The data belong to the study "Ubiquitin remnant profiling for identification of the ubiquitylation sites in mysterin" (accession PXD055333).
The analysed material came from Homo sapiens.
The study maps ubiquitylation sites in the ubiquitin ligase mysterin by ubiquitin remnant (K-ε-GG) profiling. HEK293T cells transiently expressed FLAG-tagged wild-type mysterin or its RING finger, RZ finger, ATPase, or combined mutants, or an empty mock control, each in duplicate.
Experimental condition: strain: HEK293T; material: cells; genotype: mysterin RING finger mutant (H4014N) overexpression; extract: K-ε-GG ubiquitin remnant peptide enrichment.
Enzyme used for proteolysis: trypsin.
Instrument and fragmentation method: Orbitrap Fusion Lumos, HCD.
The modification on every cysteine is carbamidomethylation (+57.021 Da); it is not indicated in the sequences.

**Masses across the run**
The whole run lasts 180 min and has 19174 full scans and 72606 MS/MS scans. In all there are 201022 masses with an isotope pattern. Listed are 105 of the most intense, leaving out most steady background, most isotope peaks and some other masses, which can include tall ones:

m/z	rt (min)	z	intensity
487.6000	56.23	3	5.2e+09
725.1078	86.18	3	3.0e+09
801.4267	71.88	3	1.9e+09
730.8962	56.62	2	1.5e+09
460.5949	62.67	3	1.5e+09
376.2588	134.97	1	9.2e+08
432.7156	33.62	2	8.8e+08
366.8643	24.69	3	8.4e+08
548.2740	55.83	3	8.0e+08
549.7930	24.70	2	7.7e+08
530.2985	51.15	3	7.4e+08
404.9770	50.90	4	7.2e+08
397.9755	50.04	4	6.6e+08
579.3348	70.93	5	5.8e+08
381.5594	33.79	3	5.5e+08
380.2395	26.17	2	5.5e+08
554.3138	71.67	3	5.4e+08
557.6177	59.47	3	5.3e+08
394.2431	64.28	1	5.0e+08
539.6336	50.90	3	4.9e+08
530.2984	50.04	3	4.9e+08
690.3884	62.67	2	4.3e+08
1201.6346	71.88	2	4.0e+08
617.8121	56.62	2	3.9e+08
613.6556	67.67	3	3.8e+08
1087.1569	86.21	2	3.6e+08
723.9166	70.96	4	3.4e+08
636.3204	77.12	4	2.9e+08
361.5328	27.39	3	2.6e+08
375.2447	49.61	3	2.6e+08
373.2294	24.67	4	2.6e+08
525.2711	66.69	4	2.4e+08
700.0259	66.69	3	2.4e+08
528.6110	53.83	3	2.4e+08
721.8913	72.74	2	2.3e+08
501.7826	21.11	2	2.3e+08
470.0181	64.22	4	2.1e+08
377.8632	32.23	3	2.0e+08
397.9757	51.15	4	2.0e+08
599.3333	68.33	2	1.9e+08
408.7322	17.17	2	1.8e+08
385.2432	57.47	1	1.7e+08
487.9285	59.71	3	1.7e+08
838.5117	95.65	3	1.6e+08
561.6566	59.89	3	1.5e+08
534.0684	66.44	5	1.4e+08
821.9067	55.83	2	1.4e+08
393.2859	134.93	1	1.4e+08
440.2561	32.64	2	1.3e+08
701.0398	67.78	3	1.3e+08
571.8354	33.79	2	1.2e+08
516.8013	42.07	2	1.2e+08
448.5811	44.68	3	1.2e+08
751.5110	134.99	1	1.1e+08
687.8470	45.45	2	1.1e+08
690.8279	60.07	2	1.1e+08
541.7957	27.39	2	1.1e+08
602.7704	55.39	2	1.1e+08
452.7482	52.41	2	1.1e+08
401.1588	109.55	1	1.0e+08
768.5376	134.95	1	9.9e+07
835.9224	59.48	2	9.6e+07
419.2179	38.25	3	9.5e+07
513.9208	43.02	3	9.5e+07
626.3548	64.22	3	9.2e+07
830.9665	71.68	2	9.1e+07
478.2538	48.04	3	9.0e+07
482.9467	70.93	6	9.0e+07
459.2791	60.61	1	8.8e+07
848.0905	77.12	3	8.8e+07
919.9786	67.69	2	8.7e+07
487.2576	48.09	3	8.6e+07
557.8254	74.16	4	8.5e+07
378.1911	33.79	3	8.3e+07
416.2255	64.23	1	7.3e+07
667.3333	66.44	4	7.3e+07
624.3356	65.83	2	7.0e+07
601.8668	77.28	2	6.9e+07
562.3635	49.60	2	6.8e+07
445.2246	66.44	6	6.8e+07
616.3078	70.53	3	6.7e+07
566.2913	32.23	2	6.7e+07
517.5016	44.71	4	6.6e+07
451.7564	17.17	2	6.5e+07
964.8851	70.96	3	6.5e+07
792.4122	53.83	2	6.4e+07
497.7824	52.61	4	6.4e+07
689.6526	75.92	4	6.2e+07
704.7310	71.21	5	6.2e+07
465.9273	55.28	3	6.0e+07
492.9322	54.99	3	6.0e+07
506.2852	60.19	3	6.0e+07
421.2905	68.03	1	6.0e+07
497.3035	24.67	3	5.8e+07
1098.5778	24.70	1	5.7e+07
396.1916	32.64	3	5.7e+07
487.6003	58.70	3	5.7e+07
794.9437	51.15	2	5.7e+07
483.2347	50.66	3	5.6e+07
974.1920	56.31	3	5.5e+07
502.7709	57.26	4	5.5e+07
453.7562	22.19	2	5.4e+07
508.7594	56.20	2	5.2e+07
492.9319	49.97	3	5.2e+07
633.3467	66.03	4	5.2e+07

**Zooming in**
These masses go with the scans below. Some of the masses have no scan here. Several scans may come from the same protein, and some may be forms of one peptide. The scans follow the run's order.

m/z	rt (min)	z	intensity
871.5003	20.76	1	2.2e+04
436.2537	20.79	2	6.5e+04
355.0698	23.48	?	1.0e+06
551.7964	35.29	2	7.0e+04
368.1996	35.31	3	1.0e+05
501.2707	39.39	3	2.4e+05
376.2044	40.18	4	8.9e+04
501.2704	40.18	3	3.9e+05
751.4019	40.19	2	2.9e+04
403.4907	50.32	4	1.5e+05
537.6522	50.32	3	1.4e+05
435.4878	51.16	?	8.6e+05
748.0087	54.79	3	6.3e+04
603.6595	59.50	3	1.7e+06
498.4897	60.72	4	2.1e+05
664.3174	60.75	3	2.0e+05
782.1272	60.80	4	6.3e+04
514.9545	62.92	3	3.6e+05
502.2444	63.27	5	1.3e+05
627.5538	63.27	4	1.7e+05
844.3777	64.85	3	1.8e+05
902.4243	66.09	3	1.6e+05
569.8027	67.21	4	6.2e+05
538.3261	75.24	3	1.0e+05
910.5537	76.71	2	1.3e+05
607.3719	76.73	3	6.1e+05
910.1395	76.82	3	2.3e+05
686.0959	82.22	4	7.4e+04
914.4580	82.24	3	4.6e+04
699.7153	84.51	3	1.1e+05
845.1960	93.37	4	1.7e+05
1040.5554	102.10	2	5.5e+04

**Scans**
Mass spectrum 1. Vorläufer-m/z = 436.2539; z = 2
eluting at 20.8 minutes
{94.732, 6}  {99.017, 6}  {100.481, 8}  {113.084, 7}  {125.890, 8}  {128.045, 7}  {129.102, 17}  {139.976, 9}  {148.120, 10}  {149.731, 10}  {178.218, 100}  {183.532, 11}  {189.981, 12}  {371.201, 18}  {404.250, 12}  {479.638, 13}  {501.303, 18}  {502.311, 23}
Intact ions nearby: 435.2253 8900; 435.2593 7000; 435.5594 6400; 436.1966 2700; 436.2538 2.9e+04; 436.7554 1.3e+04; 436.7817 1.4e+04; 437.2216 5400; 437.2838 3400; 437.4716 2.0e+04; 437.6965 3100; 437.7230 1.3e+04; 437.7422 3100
Suggested sequence: GAK[GG]PGVTK
Confidence in the match: highly likely, 90%
From: DNA-directed RNA polymerase II subunit RPB2 (POLR2B, P30876)
Peak labels:
| m/z | ion |
|---|---|
| 404.250 | y4 |
| 501.303 | y5 +P |
| 371.201 | b3 +GAK[GG] |
| 129.102 | y1-H2O |

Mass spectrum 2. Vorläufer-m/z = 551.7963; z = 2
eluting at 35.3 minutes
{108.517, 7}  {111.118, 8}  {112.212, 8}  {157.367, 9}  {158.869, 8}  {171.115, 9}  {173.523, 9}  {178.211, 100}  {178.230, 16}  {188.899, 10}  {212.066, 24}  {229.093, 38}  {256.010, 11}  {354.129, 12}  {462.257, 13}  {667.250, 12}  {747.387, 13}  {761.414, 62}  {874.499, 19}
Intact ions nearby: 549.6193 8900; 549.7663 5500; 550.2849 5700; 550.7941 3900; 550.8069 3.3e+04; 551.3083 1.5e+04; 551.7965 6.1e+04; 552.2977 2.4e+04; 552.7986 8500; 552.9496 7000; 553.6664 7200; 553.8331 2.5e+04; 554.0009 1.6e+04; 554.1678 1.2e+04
Suggested sequence: NNIGK[GG]DLSK
Confidence in the match: highly likely, 85%
Also possible: something unlisted, less likely, 15%
From: Oxysterol-binding protein-related protein 3 (OSBPL3, Q9H4L5) (or a close relative)
Peak labels:
| m/z | ion |
|---|---|
| 462.257 | y4 |
| 761.414 | y6 +GK[GG] |
| 874.499 | y7 +I |
| 229.093 | b2 +NN |
| 212.066 | b2-NH3 |

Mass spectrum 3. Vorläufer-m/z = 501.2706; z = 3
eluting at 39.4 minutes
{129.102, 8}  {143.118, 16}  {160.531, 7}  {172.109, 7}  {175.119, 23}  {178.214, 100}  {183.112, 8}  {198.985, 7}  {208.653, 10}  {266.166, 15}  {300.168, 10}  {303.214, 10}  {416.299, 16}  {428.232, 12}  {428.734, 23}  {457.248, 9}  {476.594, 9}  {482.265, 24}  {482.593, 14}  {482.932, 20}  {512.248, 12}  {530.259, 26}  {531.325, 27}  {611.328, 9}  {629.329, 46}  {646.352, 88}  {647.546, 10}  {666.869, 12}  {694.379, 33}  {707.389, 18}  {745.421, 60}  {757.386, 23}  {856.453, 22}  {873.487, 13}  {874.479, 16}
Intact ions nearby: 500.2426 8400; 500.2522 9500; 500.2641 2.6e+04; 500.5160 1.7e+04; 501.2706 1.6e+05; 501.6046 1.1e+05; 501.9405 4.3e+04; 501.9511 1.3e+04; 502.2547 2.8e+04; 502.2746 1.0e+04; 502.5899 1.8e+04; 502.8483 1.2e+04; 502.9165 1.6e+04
Suggested sequence: K[GG]GTEVQVDDIKR
Confidence in the match: almost certain, 99%
From: RuvB-like 2 (RUVBL2, Q9Y230)
Peak labels:
| m/z | ion |
|---|---|
| 175.119 | y1 +R |
| 303.214 | y2 +K |
| 416.299 | y3 +I |
| 208.653 | y3^2+ |
| 531.325 | y4 +D |
| 266.166 | y4^2+ |
| 646.352 | y5 +D |
| 745.421 | y6 +V |
| 873.487 | y7 +Q |
| 300.168 | b2 +K[GG]G |
| 530.259 | b4 +TE |
| 629.329 | b5 +V |
| 757.386 | b6 +Q |
| 856.453 | b7 +V |
| 428.734 | b7^2+ |
| 512.248 | b4-H2O |

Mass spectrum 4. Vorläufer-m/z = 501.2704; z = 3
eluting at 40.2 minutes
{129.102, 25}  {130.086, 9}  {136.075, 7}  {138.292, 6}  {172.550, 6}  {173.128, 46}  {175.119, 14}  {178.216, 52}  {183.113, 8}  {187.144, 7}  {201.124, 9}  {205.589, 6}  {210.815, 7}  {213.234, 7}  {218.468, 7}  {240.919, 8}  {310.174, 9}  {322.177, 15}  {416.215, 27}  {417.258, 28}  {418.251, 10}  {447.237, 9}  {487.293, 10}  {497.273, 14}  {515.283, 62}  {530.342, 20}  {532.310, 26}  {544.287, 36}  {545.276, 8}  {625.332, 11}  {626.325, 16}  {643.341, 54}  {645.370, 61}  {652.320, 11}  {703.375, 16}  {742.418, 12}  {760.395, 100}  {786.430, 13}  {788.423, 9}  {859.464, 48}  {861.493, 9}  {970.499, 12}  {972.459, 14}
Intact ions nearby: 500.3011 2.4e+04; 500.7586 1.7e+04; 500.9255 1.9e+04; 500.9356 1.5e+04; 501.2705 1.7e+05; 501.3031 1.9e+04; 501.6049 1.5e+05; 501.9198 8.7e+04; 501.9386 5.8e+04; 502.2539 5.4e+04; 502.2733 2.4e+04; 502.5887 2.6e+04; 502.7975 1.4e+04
Suggested sequence: KGTEVQVDDIK[GG]R
Confidence in the match: almost certain, 99%
From: RuvB-like 2 (RUVBL2, Q9Y230)
Peak labels:
| m/z | ion |
|---|---|
| 175.119 | y1 +R |
| 417.258 | y2 +K[GG] |
| 530.342 | y3 +I |
| 645.370 | y4 +D |
| 760.395 | y5 +D |
| 859.464 | y6 +V |
| 416.215 | b4 |
| 515.283 | b5 +V |
| 643.341 | b6 +Q |
| 322.177 | b6^2+ |
| 742.418 | b7 +V |
| 972.459 | b9 +DD |
| 970.499 | y7-NH3 |
| 497.273 | b5-H2O |
| 625.332 | b6-H2O |

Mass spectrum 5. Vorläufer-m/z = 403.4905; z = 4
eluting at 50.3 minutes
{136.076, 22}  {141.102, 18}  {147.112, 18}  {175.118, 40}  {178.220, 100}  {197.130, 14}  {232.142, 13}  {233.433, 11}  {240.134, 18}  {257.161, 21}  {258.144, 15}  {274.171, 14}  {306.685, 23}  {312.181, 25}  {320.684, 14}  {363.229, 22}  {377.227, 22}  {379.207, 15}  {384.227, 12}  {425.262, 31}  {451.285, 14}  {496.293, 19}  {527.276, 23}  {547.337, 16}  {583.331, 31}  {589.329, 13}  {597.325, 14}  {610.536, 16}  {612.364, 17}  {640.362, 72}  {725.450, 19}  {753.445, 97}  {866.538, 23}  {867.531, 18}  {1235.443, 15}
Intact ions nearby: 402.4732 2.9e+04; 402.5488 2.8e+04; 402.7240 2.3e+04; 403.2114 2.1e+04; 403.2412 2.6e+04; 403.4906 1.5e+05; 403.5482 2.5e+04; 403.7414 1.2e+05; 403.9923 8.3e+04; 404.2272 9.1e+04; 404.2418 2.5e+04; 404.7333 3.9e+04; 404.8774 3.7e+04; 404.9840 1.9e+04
Suggested sequence: ICRPLLIVEK[GG]QK
Confidence in the match: highly likely, 90%
From: DNA-directed RNA polymerase II subunit RPB2 (POLR2B, P30876)
Peak labels:
| m/z | ion |
|---|---|
| 147.112 | y1 +K |
| 527.276 | b4 |
| 640.362 | b5 +L |
| 320.684 | b5^2+ |
| 753.445 | b6 +L |
| 377.227 | b6^2+ |
| 257.161 | y2-H2O |
| 258.144 | y2-NH3 |
| 612.364 | a5 |
| 725.450 | a6 |

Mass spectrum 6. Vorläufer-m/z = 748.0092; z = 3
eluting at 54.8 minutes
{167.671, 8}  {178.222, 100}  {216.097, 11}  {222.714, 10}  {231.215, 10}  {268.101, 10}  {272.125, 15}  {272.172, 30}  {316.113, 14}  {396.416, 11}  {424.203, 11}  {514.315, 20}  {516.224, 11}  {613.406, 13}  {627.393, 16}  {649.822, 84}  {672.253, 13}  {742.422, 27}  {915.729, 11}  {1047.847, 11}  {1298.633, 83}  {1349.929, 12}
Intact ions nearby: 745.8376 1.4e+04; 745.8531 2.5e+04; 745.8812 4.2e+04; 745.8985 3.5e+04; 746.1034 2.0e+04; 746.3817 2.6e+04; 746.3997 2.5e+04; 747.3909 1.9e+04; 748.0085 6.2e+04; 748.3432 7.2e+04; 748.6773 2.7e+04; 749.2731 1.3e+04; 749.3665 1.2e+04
Suggested sequence: GDVEEDEAVPDSEQDIK[GG]PR
Confidence in the match: highly likely, 90%
From: Transportin-2 (TNPO2, O14787)
Peak labels:
| m/z | ion |
|---|---|
| 272.172 | y2 +PR |
| 514.315 | y3 +K[GG] |
| 627.393 | y4 +I |
| 742.422 | y5 +D |
| 1298.633 | y10 |
| 649.822 | y10^2+ |
| 272.125 | b3 +GDV |
| 316.113 | internal-DEA |
| 672.253 | internal-PDSEQD |

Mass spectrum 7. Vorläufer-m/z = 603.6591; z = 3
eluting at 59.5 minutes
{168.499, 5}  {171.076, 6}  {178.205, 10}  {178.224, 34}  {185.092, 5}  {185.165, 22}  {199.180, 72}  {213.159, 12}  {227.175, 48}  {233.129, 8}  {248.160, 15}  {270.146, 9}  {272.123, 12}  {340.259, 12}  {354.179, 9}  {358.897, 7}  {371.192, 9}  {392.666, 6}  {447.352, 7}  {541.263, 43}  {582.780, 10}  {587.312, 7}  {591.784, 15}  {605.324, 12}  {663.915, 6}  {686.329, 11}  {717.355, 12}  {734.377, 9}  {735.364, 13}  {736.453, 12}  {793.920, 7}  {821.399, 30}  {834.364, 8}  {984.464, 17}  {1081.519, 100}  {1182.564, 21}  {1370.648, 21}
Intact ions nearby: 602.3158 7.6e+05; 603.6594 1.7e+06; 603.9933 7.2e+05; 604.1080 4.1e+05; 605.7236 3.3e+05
Suggested sequence: LLIVSTTPYSEK[GG]DTK
Confidence in the match: almost certain, 99%
From: RuvB-like 2 (RUVBL2, Q9Y230)
Peak labels:
| m/z | ion |
|---|---|
| 248.160 | y2 +TK |
| 605.324 | y4 +K[GG]D |
| 734.377 | y5 +E |
| 821.399 | y6 +S |
| 984.464 | y7 +Y |
| 1081.519 | y8 +P |
| 541.263 | y8^2+ |
| 1182.564 | y9 +T |
| 591.784 | y9^2+ |
| 1370.648 | y11 +ST |
| 735.364 | y12^2+ +V |
| 227.175 | b2 +LL |
| 340.259 | b3 +I |
| 587.312 | y4-H2O |
| 582.780 | y9-H2O^2+ |
| 199.180 | a2 |
| 185.165 | internal-IV-CO |
| 213.159 | internal-IV |
| 834.364 | internal-PYSEK[GG]D |

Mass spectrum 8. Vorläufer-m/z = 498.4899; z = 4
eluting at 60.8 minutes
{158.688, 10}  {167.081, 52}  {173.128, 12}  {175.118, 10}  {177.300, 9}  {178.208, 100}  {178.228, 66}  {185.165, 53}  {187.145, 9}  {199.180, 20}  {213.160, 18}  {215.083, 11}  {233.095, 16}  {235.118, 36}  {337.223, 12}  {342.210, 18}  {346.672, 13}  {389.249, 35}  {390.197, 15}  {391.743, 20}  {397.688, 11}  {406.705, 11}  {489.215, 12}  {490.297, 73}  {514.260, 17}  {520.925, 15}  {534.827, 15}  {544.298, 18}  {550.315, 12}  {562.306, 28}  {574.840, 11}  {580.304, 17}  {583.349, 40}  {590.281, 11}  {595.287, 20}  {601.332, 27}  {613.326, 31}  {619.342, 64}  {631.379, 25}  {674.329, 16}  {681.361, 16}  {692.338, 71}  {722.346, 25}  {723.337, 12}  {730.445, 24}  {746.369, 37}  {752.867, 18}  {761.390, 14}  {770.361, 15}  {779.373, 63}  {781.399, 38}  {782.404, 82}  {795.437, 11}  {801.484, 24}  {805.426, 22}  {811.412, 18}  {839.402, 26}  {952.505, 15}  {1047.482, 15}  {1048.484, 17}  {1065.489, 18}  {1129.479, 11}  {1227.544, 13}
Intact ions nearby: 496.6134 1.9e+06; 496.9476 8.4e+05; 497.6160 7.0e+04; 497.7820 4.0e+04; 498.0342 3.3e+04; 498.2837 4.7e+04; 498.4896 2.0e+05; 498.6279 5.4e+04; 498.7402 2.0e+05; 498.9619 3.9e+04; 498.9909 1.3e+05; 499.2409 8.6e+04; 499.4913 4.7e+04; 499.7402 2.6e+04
Suggested sequence: EMLPHVGVSDFCETK[GG]K
Confidence in the match: highly likely, 85%
Also possible: something unlisted, less likely, 15%
From: DNA-directed RNA polymerase II subunit RPB2 (POLR2B, P30876)
Peak labels:
| m/z | ion |
|---|---|
| 389.249 | y2 +K[GG]K |
| 490.297 | y3 +T |
| 619.342 | y4 +E |
| 779.373 | y5 +C |
| 390.197 | y5^2+ |
| 1227.544 | y9 |
| 692.338 | y11^2+ +VG |
| 1065.489 | b10 |
| 601.332 | y4-H2O |
| 590.281 | b5-H2O |
| 746.369 | b7-H2O |
| 1047.482 | b10-H2O |
| 233.095 | a2 |
| 1048.484 | b10-H2O iso1 |

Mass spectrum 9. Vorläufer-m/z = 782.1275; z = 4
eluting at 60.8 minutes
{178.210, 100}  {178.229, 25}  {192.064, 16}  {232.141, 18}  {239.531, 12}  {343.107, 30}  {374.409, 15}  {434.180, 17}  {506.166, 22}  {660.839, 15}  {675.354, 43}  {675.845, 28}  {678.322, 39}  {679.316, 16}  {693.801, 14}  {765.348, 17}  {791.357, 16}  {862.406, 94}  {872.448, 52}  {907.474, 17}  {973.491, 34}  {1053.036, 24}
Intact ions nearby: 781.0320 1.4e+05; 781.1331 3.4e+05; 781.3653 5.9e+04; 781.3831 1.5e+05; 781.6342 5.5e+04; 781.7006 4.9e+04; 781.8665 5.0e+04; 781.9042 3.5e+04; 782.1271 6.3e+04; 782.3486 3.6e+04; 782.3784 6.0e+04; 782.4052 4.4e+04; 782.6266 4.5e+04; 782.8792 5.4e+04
Suggested sequence: K[GG]PSPDPALTTKSTLTSSYNCPSPYADGR
Confidence in the match: less likely, 35%
Also possible: KPSPDPALTTK[GG]STLTSSYNCPSPYADGR, less likely, 25%; something unlisted, about even, 40%
From: Cadherin EGF LAG seven-pass G-type receptor 2 (CELSR2, Q9HCU4), if the peptide is right
Peak labels for the first candidate:
| m/z | ion |
|---|---|
| 232.141 | y2 +GR |
| 678.322 | y6 |
| 765.348 | y7 +S |
| 862.406 | y8 +P |
| 660.839 | b12-NH3^2+ |

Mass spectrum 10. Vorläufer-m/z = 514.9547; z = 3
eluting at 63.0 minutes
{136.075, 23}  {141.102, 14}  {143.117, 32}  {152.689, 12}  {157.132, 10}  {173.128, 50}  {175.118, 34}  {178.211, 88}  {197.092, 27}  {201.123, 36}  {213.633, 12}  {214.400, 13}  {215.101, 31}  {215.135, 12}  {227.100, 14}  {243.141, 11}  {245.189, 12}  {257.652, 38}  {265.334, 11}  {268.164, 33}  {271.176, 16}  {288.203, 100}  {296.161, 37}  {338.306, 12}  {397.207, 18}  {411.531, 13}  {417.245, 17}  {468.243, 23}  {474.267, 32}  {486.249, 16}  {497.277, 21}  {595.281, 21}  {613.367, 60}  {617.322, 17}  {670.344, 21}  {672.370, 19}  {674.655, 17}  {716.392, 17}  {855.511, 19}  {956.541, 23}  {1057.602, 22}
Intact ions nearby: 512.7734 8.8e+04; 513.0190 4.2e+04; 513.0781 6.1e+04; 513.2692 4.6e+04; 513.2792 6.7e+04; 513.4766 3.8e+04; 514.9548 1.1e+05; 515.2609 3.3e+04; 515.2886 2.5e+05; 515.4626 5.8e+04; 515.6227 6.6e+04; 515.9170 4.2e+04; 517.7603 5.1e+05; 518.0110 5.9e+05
Suggested sequence: [Acetyl]-ATVTATTK[GG]VPEIR
Confidence in the match: almost certain, 99%
From: RuvB-like 2 (RUVBL2, Q9Y230)
Peak labels:
| m/z | ion |
|---|---|
| 175.118 | y1 +R |
| 288.203 | y2 +I |
| 417.245 | y3 +E |
| 257.652 | y4^2+ +P |
| 613.367 | y5 +V |
| 855.511 | y6 +K[GG] |
| 956.541 | y7 +T |
| 1057.602 | y8 +T |
| 215.101 | b2 +[Acetyl]-AT |
| 486.249 | b5 +VTA |
| 271.176 | y2-NH3 |
| 497.277 | y4-NH3 |
| 197.092 | b2-H2O |
| 296.161 | b3-H2O |
| 397.207 | b4-H2O |
| 468.243 | b5-H2O |
| 670.344 | b7-H2O |
| 173.128 | internal-TV-CO |
| 201.123 | internal-TV |
| 227.100 | internal-PE |

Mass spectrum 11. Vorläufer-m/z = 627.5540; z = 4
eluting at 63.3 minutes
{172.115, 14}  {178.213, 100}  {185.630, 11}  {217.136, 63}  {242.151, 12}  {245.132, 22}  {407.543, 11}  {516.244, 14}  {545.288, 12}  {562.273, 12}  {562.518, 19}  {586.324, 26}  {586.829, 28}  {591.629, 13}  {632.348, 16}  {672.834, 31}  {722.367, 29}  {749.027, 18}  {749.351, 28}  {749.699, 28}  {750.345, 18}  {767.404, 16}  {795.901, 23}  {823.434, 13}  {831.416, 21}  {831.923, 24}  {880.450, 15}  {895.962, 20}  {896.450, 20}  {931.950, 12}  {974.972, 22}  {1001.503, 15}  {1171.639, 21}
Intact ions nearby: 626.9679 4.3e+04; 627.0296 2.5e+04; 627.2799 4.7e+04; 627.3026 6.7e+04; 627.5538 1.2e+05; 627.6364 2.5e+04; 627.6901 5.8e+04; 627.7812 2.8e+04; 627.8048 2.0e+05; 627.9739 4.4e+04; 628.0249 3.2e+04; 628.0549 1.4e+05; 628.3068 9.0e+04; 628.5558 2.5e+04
Suggested sequence: MLQGESAEAFVAK[GG]HAMHQTGHL
Confidence in the match: highly likely, 90%
From: U3 small nucleolar RNA-associated protein 6 homolog (UTP6, Q9NYH9)
Peak labels:
| m/z | ion |
|---|---|
| 516.244 | y9^2+ |
| 672.834 | y11^2+ +AK[GG] |
| 722.367 | y12^2+ +V |
| 795.901 | y13^2+ +F |
| 831.416 | y14^2+ +A |
| 974.972 | y17^2+ +SAE |
| 245.132 | b2 +ML |
| 562.273 | b15^3+ |
| 217.136 | a2 |
| 831.923 | y14^2+ iso1 |

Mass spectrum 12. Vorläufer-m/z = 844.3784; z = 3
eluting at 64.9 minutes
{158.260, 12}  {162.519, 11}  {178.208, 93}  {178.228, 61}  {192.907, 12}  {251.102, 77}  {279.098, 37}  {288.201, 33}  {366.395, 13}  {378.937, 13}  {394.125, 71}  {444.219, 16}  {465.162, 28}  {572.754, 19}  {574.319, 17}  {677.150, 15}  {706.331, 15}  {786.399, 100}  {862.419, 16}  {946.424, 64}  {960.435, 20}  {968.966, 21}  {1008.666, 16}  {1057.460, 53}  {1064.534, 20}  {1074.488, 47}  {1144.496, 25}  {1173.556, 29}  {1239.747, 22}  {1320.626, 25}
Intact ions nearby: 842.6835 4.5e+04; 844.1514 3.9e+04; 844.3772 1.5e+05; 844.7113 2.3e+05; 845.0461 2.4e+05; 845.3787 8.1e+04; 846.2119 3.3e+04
Suggested sequence: DYDAMGSQTK[GG]FVQCPDGELQK
Confidence in the match: highly likely, 90%
From: RuvB-like 2 (RUVBL2, Q9Y230)
Peak labels:
| m/z | ion |
|---|---|
| 574.319 | y5 |
| 786.399 | y7 +PD |
| 946.424 | y8 +C |
| 1074.488 | y9 +Q |
| 1173.556 | y10 +V |
| 1320.626 | y11 +F |
| 279.098 | b2 +DY |
| 394.125 | b3 +D |
| 465.162 | b4 +A |
| 1057.460 | y9-NH3 |
| 251.102 | a2 |

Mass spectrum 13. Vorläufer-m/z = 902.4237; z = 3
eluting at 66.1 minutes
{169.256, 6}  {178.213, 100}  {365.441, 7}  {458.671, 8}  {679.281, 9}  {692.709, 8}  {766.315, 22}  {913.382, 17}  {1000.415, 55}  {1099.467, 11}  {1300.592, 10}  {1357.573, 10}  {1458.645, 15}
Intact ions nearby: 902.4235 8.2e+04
Suggested sequence: SSISK[GG]QNLFQTGSNVSFSCGGETR
Confidence in the match: highly likely, 90%
From: Oxysterol-binding protein-related protein 3 (OSBPL3, Q9H4L5)
Peak labels:
| m/z | ion |
|---|---|
| 679.281 | y6 |
| 766.315 | y7 +S |
| 913.382 | y8 +F |
| 1000.415 | y9 +S |
| 1357.573 | y13 |

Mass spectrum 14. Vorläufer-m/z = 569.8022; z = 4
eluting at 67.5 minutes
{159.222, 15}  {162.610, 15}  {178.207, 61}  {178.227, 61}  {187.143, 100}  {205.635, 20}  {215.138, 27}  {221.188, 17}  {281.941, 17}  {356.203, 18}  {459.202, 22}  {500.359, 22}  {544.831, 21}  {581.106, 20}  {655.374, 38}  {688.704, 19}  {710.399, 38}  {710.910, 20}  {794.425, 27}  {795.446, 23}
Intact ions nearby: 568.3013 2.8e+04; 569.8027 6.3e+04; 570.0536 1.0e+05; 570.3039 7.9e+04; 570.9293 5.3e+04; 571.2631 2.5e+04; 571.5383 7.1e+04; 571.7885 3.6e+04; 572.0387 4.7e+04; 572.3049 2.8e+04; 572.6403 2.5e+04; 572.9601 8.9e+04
Suggested sequence: no confident match

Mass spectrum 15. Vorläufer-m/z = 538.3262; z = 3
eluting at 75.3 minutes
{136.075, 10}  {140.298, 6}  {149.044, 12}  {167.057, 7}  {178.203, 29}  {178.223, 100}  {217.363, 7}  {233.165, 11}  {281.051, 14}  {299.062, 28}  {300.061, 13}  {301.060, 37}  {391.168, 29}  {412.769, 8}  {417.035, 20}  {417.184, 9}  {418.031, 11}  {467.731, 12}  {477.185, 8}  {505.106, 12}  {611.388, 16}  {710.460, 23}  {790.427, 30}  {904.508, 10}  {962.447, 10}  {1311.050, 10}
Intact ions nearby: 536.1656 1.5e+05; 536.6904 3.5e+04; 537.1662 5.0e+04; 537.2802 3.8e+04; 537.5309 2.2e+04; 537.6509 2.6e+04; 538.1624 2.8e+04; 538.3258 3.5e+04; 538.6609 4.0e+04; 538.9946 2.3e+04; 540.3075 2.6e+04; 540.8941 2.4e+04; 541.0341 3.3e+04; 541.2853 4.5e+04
Suggested sequence: K[GG]ALLAVIGADSVTLK
Confidence in the match: about even, 60%
Also possible: something unlisted, about even, 40%
From: U3 small nucleolar RNA-associated protein 6 homolog (UTP6, Q9NYH9), if the peptide is right
Peak labels:
| m/z | ion |
|---|---|
| 790.427 | y8 |
| 611.388 | b5 |
| 710.460 | b6 +V |

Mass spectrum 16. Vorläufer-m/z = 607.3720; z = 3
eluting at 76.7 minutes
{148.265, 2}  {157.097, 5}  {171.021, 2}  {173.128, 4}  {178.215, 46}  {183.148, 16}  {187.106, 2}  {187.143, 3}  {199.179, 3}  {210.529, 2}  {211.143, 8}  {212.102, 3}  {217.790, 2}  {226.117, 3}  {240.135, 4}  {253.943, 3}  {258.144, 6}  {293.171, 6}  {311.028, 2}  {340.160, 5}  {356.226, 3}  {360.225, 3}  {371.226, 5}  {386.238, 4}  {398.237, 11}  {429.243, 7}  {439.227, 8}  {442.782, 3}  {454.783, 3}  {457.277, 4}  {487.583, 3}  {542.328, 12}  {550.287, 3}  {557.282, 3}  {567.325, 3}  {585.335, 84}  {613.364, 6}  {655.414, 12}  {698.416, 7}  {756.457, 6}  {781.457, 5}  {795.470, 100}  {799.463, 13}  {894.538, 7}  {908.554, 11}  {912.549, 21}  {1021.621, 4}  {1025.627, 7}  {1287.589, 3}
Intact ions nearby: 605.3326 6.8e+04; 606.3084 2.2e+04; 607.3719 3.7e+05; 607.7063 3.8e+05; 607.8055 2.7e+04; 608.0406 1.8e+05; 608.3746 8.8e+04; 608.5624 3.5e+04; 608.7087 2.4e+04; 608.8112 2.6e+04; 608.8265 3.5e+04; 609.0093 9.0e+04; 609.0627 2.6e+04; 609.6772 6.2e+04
Suggested sequence: GVTIK[GG]SVILPLPQNVK
Confidence in the match: almost certain, 99%
From: Translation initiation factor eIF2 assembly protein (CDC123, O75794)
Peak labels:
| m/z | ion |
|---|---|
| 360.225 | y3 +NVK |
| 585.335 | y5 +PQ |
| 293.171 | y5^2+ |
| 698.416 | y6 +L |
| 795.470 | y7 +P |
| 398.237 | y7^2+ |
| 908.554 | y8 +L |
| 454.783 | y8^2+ |
| 157.097 | b2 +GV |
| 258.144 | b3 +T |
| 371.226 | b4 +I |
| 613.364 | b5 +K[GG] |
| 799.463 | b7 +SV |
| 912.549 | b8 +I |
| 1025.627 | b9 +L |
| 240.135 | b3-H2O |
| 781.457 | b7-H2O |
| 894.538 | b8-H2O |
| 183.148 | internal-LP-CO |
| 187.106 | internal-SV |
| 211.143 | internal-LP |
| 226.117 | internal-PQ |
| 340.160 | internal-PQN |
| 356.226 | internal-IK[GG] |
| 429.243 | internal-K[GG]SV |
| 439.227 | internal-PQNV |
| 457.277 | internal-TIK[GG] |
| 542.328 | internal-IK[GG]SV |

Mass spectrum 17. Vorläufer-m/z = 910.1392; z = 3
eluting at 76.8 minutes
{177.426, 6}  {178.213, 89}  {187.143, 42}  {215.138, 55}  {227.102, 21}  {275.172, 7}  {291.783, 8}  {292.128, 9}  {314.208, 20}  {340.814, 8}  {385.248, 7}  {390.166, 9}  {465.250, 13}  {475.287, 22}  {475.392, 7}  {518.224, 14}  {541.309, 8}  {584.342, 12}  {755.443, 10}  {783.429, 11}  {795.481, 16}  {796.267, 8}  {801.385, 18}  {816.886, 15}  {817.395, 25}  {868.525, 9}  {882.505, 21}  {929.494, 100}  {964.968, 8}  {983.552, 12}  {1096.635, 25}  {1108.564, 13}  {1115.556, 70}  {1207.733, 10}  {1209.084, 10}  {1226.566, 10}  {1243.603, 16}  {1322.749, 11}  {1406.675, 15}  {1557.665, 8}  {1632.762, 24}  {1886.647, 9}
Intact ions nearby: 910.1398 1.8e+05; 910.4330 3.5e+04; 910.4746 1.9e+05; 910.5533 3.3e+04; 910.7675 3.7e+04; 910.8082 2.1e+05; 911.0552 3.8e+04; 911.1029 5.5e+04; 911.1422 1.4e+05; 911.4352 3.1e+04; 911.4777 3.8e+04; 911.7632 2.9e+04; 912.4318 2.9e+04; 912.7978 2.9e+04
Suggested sequence: [Acetyl]-MSVTGGK[GG]M[Oxidation]APSLTQEILSHLGLASK
Confidence in the match: about even, 55%
Also possible: something unlisted, about even, 45%
From: Annexin A9 (ANXA9, O76027), if the peptide is right
Peak labels:
| m/z | ion |
|---|---|
| 475.287 | y5 |
| 584.342 | y11^2+ |
| 755.443 | y14^2+ +LTQ |
| 518.224 | b5 |
| 817.395 | b7 +GK[GG] |

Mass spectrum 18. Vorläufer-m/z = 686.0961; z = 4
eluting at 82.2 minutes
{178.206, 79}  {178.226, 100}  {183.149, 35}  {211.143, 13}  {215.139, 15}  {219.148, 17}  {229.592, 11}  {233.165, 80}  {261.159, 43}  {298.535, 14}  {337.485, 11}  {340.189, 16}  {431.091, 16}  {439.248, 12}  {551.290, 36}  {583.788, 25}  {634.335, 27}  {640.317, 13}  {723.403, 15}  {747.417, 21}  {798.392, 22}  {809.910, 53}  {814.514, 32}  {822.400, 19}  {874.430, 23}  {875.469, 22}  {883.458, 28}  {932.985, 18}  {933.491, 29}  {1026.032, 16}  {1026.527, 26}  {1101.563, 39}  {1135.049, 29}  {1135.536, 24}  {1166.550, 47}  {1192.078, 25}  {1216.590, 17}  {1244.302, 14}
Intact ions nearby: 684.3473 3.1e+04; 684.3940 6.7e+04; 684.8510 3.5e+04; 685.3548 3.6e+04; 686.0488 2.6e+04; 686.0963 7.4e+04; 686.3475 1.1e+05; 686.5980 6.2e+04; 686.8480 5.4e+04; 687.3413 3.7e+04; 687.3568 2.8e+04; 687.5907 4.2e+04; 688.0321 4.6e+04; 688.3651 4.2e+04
Suggested sequence: IFVNGCWVGIHK[GG]DPEQLMNTLR
Confidence in the match: highly likely, 90%
From: DNA-directed RNA polymerase II subunit RPB2 (POLR2B, P30876)
Peak labels:
| m/z | ion |
|---|---|
| 634.335 | y5 |
| 747.417 | y6 +L |
| 875.469 | y7 +Q |
| 1101.563 | y9 +PE |
| 551.290 | y9^2+ |
| 1216.590 | y10 +D |
| 798.392 | y12^2+ +HK[GG] |
| 883.458 | y14^2+ +GI |
| 932.985 | y15^2+ +V |
| 1026.032 | y16^2+ +W |
| 261.159 | b2 +IF |
| 233.165 | a2 |
| 933.491 | y15^2+ iso1 |
| 1026.527 | y16^2+ iso1 |

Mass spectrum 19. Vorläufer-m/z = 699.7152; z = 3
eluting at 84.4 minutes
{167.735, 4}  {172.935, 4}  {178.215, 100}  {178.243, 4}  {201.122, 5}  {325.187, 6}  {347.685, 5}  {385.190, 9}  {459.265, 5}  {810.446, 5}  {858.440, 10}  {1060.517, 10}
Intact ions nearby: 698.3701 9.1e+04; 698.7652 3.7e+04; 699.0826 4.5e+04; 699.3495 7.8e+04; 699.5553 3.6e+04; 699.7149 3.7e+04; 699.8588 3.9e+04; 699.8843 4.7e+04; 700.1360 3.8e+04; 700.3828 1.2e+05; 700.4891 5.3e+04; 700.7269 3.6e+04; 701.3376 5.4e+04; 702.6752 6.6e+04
Suggested sequence: QMLPIVLK[GG]MAGDQVANVR
Confidence in the match: about even, 60%
Also possible: something unlisted, about even, 40%
From: Serine/threonine-protein phosphatase 2A 65 kDa regulatory subunit A beta isoform (PPP2R1B, P30154), if the peptide is right
Peak labels:
| m/z | ion |
|---|---|
| 459.265 | y4 |
| 858.440 | y8 |
| 1060.517 | y10 +MA |

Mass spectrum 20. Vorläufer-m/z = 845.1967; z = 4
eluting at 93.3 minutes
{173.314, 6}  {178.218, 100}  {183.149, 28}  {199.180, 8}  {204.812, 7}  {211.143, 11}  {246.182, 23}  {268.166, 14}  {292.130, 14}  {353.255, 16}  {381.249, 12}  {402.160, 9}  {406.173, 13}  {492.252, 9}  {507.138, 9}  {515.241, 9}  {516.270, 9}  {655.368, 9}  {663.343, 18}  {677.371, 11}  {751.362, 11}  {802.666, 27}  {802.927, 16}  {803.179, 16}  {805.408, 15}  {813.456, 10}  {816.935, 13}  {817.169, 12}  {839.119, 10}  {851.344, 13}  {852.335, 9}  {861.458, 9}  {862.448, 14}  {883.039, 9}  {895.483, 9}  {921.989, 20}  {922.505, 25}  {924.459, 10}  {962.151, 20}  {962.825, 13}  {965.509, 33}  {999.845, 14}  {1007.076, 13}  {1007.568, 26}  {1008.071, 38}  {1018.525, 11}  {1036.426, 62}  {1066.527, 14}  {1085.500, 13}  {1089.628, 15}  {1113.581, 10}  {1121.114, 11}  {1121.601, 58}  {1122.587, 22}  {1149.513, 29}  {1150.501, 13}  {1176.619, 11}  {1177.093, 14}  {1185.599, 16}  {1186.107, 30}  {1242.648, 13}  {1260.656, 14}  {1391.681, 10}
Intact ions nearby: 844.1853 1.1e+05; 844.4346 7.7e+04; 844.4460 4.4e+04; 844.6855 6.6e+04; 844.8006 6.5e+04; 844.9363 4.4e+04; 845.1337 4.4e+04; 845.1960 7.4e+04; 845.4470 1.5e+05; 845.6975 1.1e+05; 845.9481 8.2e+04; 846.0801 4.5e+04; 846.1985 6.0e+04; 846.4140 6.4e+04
Suggested sequence: IGPILDTNALQGEVKPVLQK[GG]LGQDEDMDVK
Confidence in the match: more likely than not, 80%
Also possible: IGPILDTNALQGEVK[GG]PVLQKLGQDEDMDVK, less likely, 5%
From: Serine/threonine-protein phosphatase 2A 65 kDa regulatory subunit A beta isoform (PPP2R1B, P30154)
Peak labels for the first candidate:
| m/z | ion |
|---|---|
| 246.182 | y2 +VK |
| 492.252 | y4 +MD |
| 851.344 | y7 +DED |
| 1036.426 | y9 +GQ |
| 1149.513 | y10 +L |
| 1185.599 | y20^2+ |
| 962.151 | y25^3+ |
| 999.845 | y26^3+ +L |
| 802.666 | y28^4+ +PI |
| 268.166 | b3 +IGP |
| 381.249 | b4 +I |
| 895.483 | b9 |
| 751.362 | y12-H2O^2+ |
| 1177.093 | y20-NH3^2+ |
| 1176.619 | b12-NH3 |
| 353.255 | a4 |
| 402.160 | internal-DTNA |
| 1186.107 | y20^2+ iso1 |

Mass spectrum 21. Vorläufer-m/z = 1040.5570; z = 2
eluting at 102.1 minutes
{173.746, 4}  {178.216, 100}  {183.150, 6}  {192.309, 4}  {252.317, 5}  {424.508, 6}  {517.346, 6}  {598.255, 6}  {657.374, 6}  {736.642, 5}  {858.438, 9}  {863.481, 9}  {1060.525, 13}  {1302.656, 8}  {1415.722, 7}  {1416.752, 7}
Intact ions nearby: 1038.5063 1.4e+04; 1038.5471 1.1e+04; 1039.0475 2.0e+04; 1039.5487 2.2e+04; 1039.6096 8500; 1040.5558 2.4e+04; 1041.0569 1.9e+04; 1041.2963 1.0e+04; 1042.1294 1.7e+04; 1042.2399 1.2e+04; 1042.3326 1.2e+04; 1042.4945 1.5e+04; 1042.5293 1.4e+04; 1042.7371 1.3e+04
Suggested sequence: [Gln->pyro-Glu]-QMLPIVLK[GG]MAGDQVANVR
Confidence in the match: about even, 60%
Also possible: something unlisted, about even, 40%
From: Serine/threonine-protein phosphatase 2A 65 kDa regulatory subunit A beta isoform (PPP2R1B, P30154), if the peptide is right
Peak labels:
| m/z | ion |
|---|---|
| 858.438 | y8 |
| 1060.525 | y10 +MA |
| 1302.656 | y11 +K[GG] |
| 1415.722 | y12 +L |

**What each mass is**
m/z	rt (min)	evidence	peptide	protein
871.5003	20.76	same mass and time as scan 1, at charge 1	GAK[GG]PGVTK	POLR2B
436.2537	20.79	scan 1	GAK[GG]PGVTK	POLR2B
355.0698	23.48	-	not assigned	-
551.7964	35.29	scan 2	NNIGK[GG]DLSK	OSBPL3 (or a close relative)
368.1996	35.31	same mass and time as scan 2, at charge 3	NNIGK[GG]DLSK	OSBPL3 (or a close relative)
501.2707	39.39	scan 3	K[GG]GTEVQVDDIKR	RUVBL2
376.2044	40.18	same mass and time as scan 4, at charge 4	KGTEVQVDDIK[GG]R	RUVBL2
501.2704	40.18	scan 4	KGTEVQVDDIK[GG]R	RUVBL2
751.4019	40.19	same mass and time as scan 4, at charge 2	KGTEVQVDDIK[GG]R	RUVBL2
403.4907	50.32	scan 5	ICRPLLIVEK[GG]QK	POLR2B
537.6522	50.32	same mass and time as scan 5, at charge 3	ICRPLLIVEK[GG]QK	POLR2B
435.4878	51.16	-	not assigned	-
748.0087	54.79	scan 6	GDVEEDEAVPDSEQDIK[GG]PR	TNPO2
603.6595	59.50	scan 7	LLIVSTTPYSEK[GG]DTK	RUVBL2
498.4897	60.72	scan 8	EMLPHVGVSDFCETK[GG]K	POLR2B
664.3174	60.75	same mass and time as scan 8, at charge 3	EMLPHVGVSDFCETK[GG]K	POLR2B
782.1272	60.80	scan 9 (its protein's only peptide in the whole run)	K[GG]PSPDPALTTKSTLTSSYNCPSPYADGR (only a guess)	CELSR2, if the peptide is right (rests on one peptide)
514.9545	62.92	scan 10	[Acetyl]-ATVTATTK[GG]VPEIR	RUVBL2
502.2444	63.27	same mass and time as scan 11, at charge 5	MLQGESAEAFVAK[GG]HAMHQTGHL	UTP6
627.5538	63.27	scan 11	MLQGESAEAFVAK[GG]HAMHQTGHL	UTP6
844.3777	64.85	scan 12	DYDAMGSQTK[GG]FVQCPDGELQK	RUVBL2
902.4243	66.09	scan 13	SSISK[GG]QNLFQTGSNVSFSCGGETR	OSBPL3
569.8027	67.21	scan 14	not assigned	-
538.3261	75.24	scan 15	K[GG]ALLAVIGADSVTLK (uncertain)	UTP6, if the peptide is right
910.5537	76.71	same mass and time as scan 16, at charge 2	GVTIK[GG]SVILPLPQNVK	CDC123
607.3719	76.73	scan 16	GVTIK[GG]SVILPLPQNVK	CDC123
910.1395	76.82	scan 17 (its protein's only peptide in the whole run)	[Acetyl]-MSVTGGK[GG]M[Oxidation]APSLTQEILSHLGLASK (uncertain)	ANXA9, if the peptide is right (rests on one peptide)
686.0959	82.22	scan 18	IFVNGCWVGIHK[GG]DPEQLMNTLR	POLR2B
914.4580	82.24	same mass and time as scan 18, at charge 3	IFVNGCWVGIHK[GG]DPEQLMNTLR	POLR2B
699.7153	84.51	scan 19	QMLPIVLK[GG]MAGDQVANVR (uncertain)	PPP2R1B, if the peptide is right
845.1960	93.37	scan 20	IGPILDTNALQGEVKPVLQK[GG]LGQDEDMDVK (site uncertain)	PPP2R1B
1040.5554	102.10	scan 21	[Gln->pyro-Glu]-QMLPIVLK[GG]MAGDQVANVR (uncertain)	PPP2R1B, if the peptide is right

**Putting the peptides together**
- Scans 1, 5, 8 and 18: 4 peptides of DNA-directed RNA polymerase II subunit RPB2 (POLR2B, P30876). These scans cover residues 325-332, 346-361, 567-588 and 621-632 of its 1174 residues.
- Scans 2 and 13: 2 peptides of Oxysterol-binding protein-related protein 3 (OSBPL3, Q9H4L5). These scans cover residues 185-208 and 534-542 of its 887 residues. 1 of the peptides could also come from a close relative.
- Scans 3, 4, 7, 10 and 12: 4 peptides of RuvB-like 2 (RUVBL2, Q9Y230). These scans cover residues 2-14, 214-234, 354-368 and 417-428 of its 463 residues.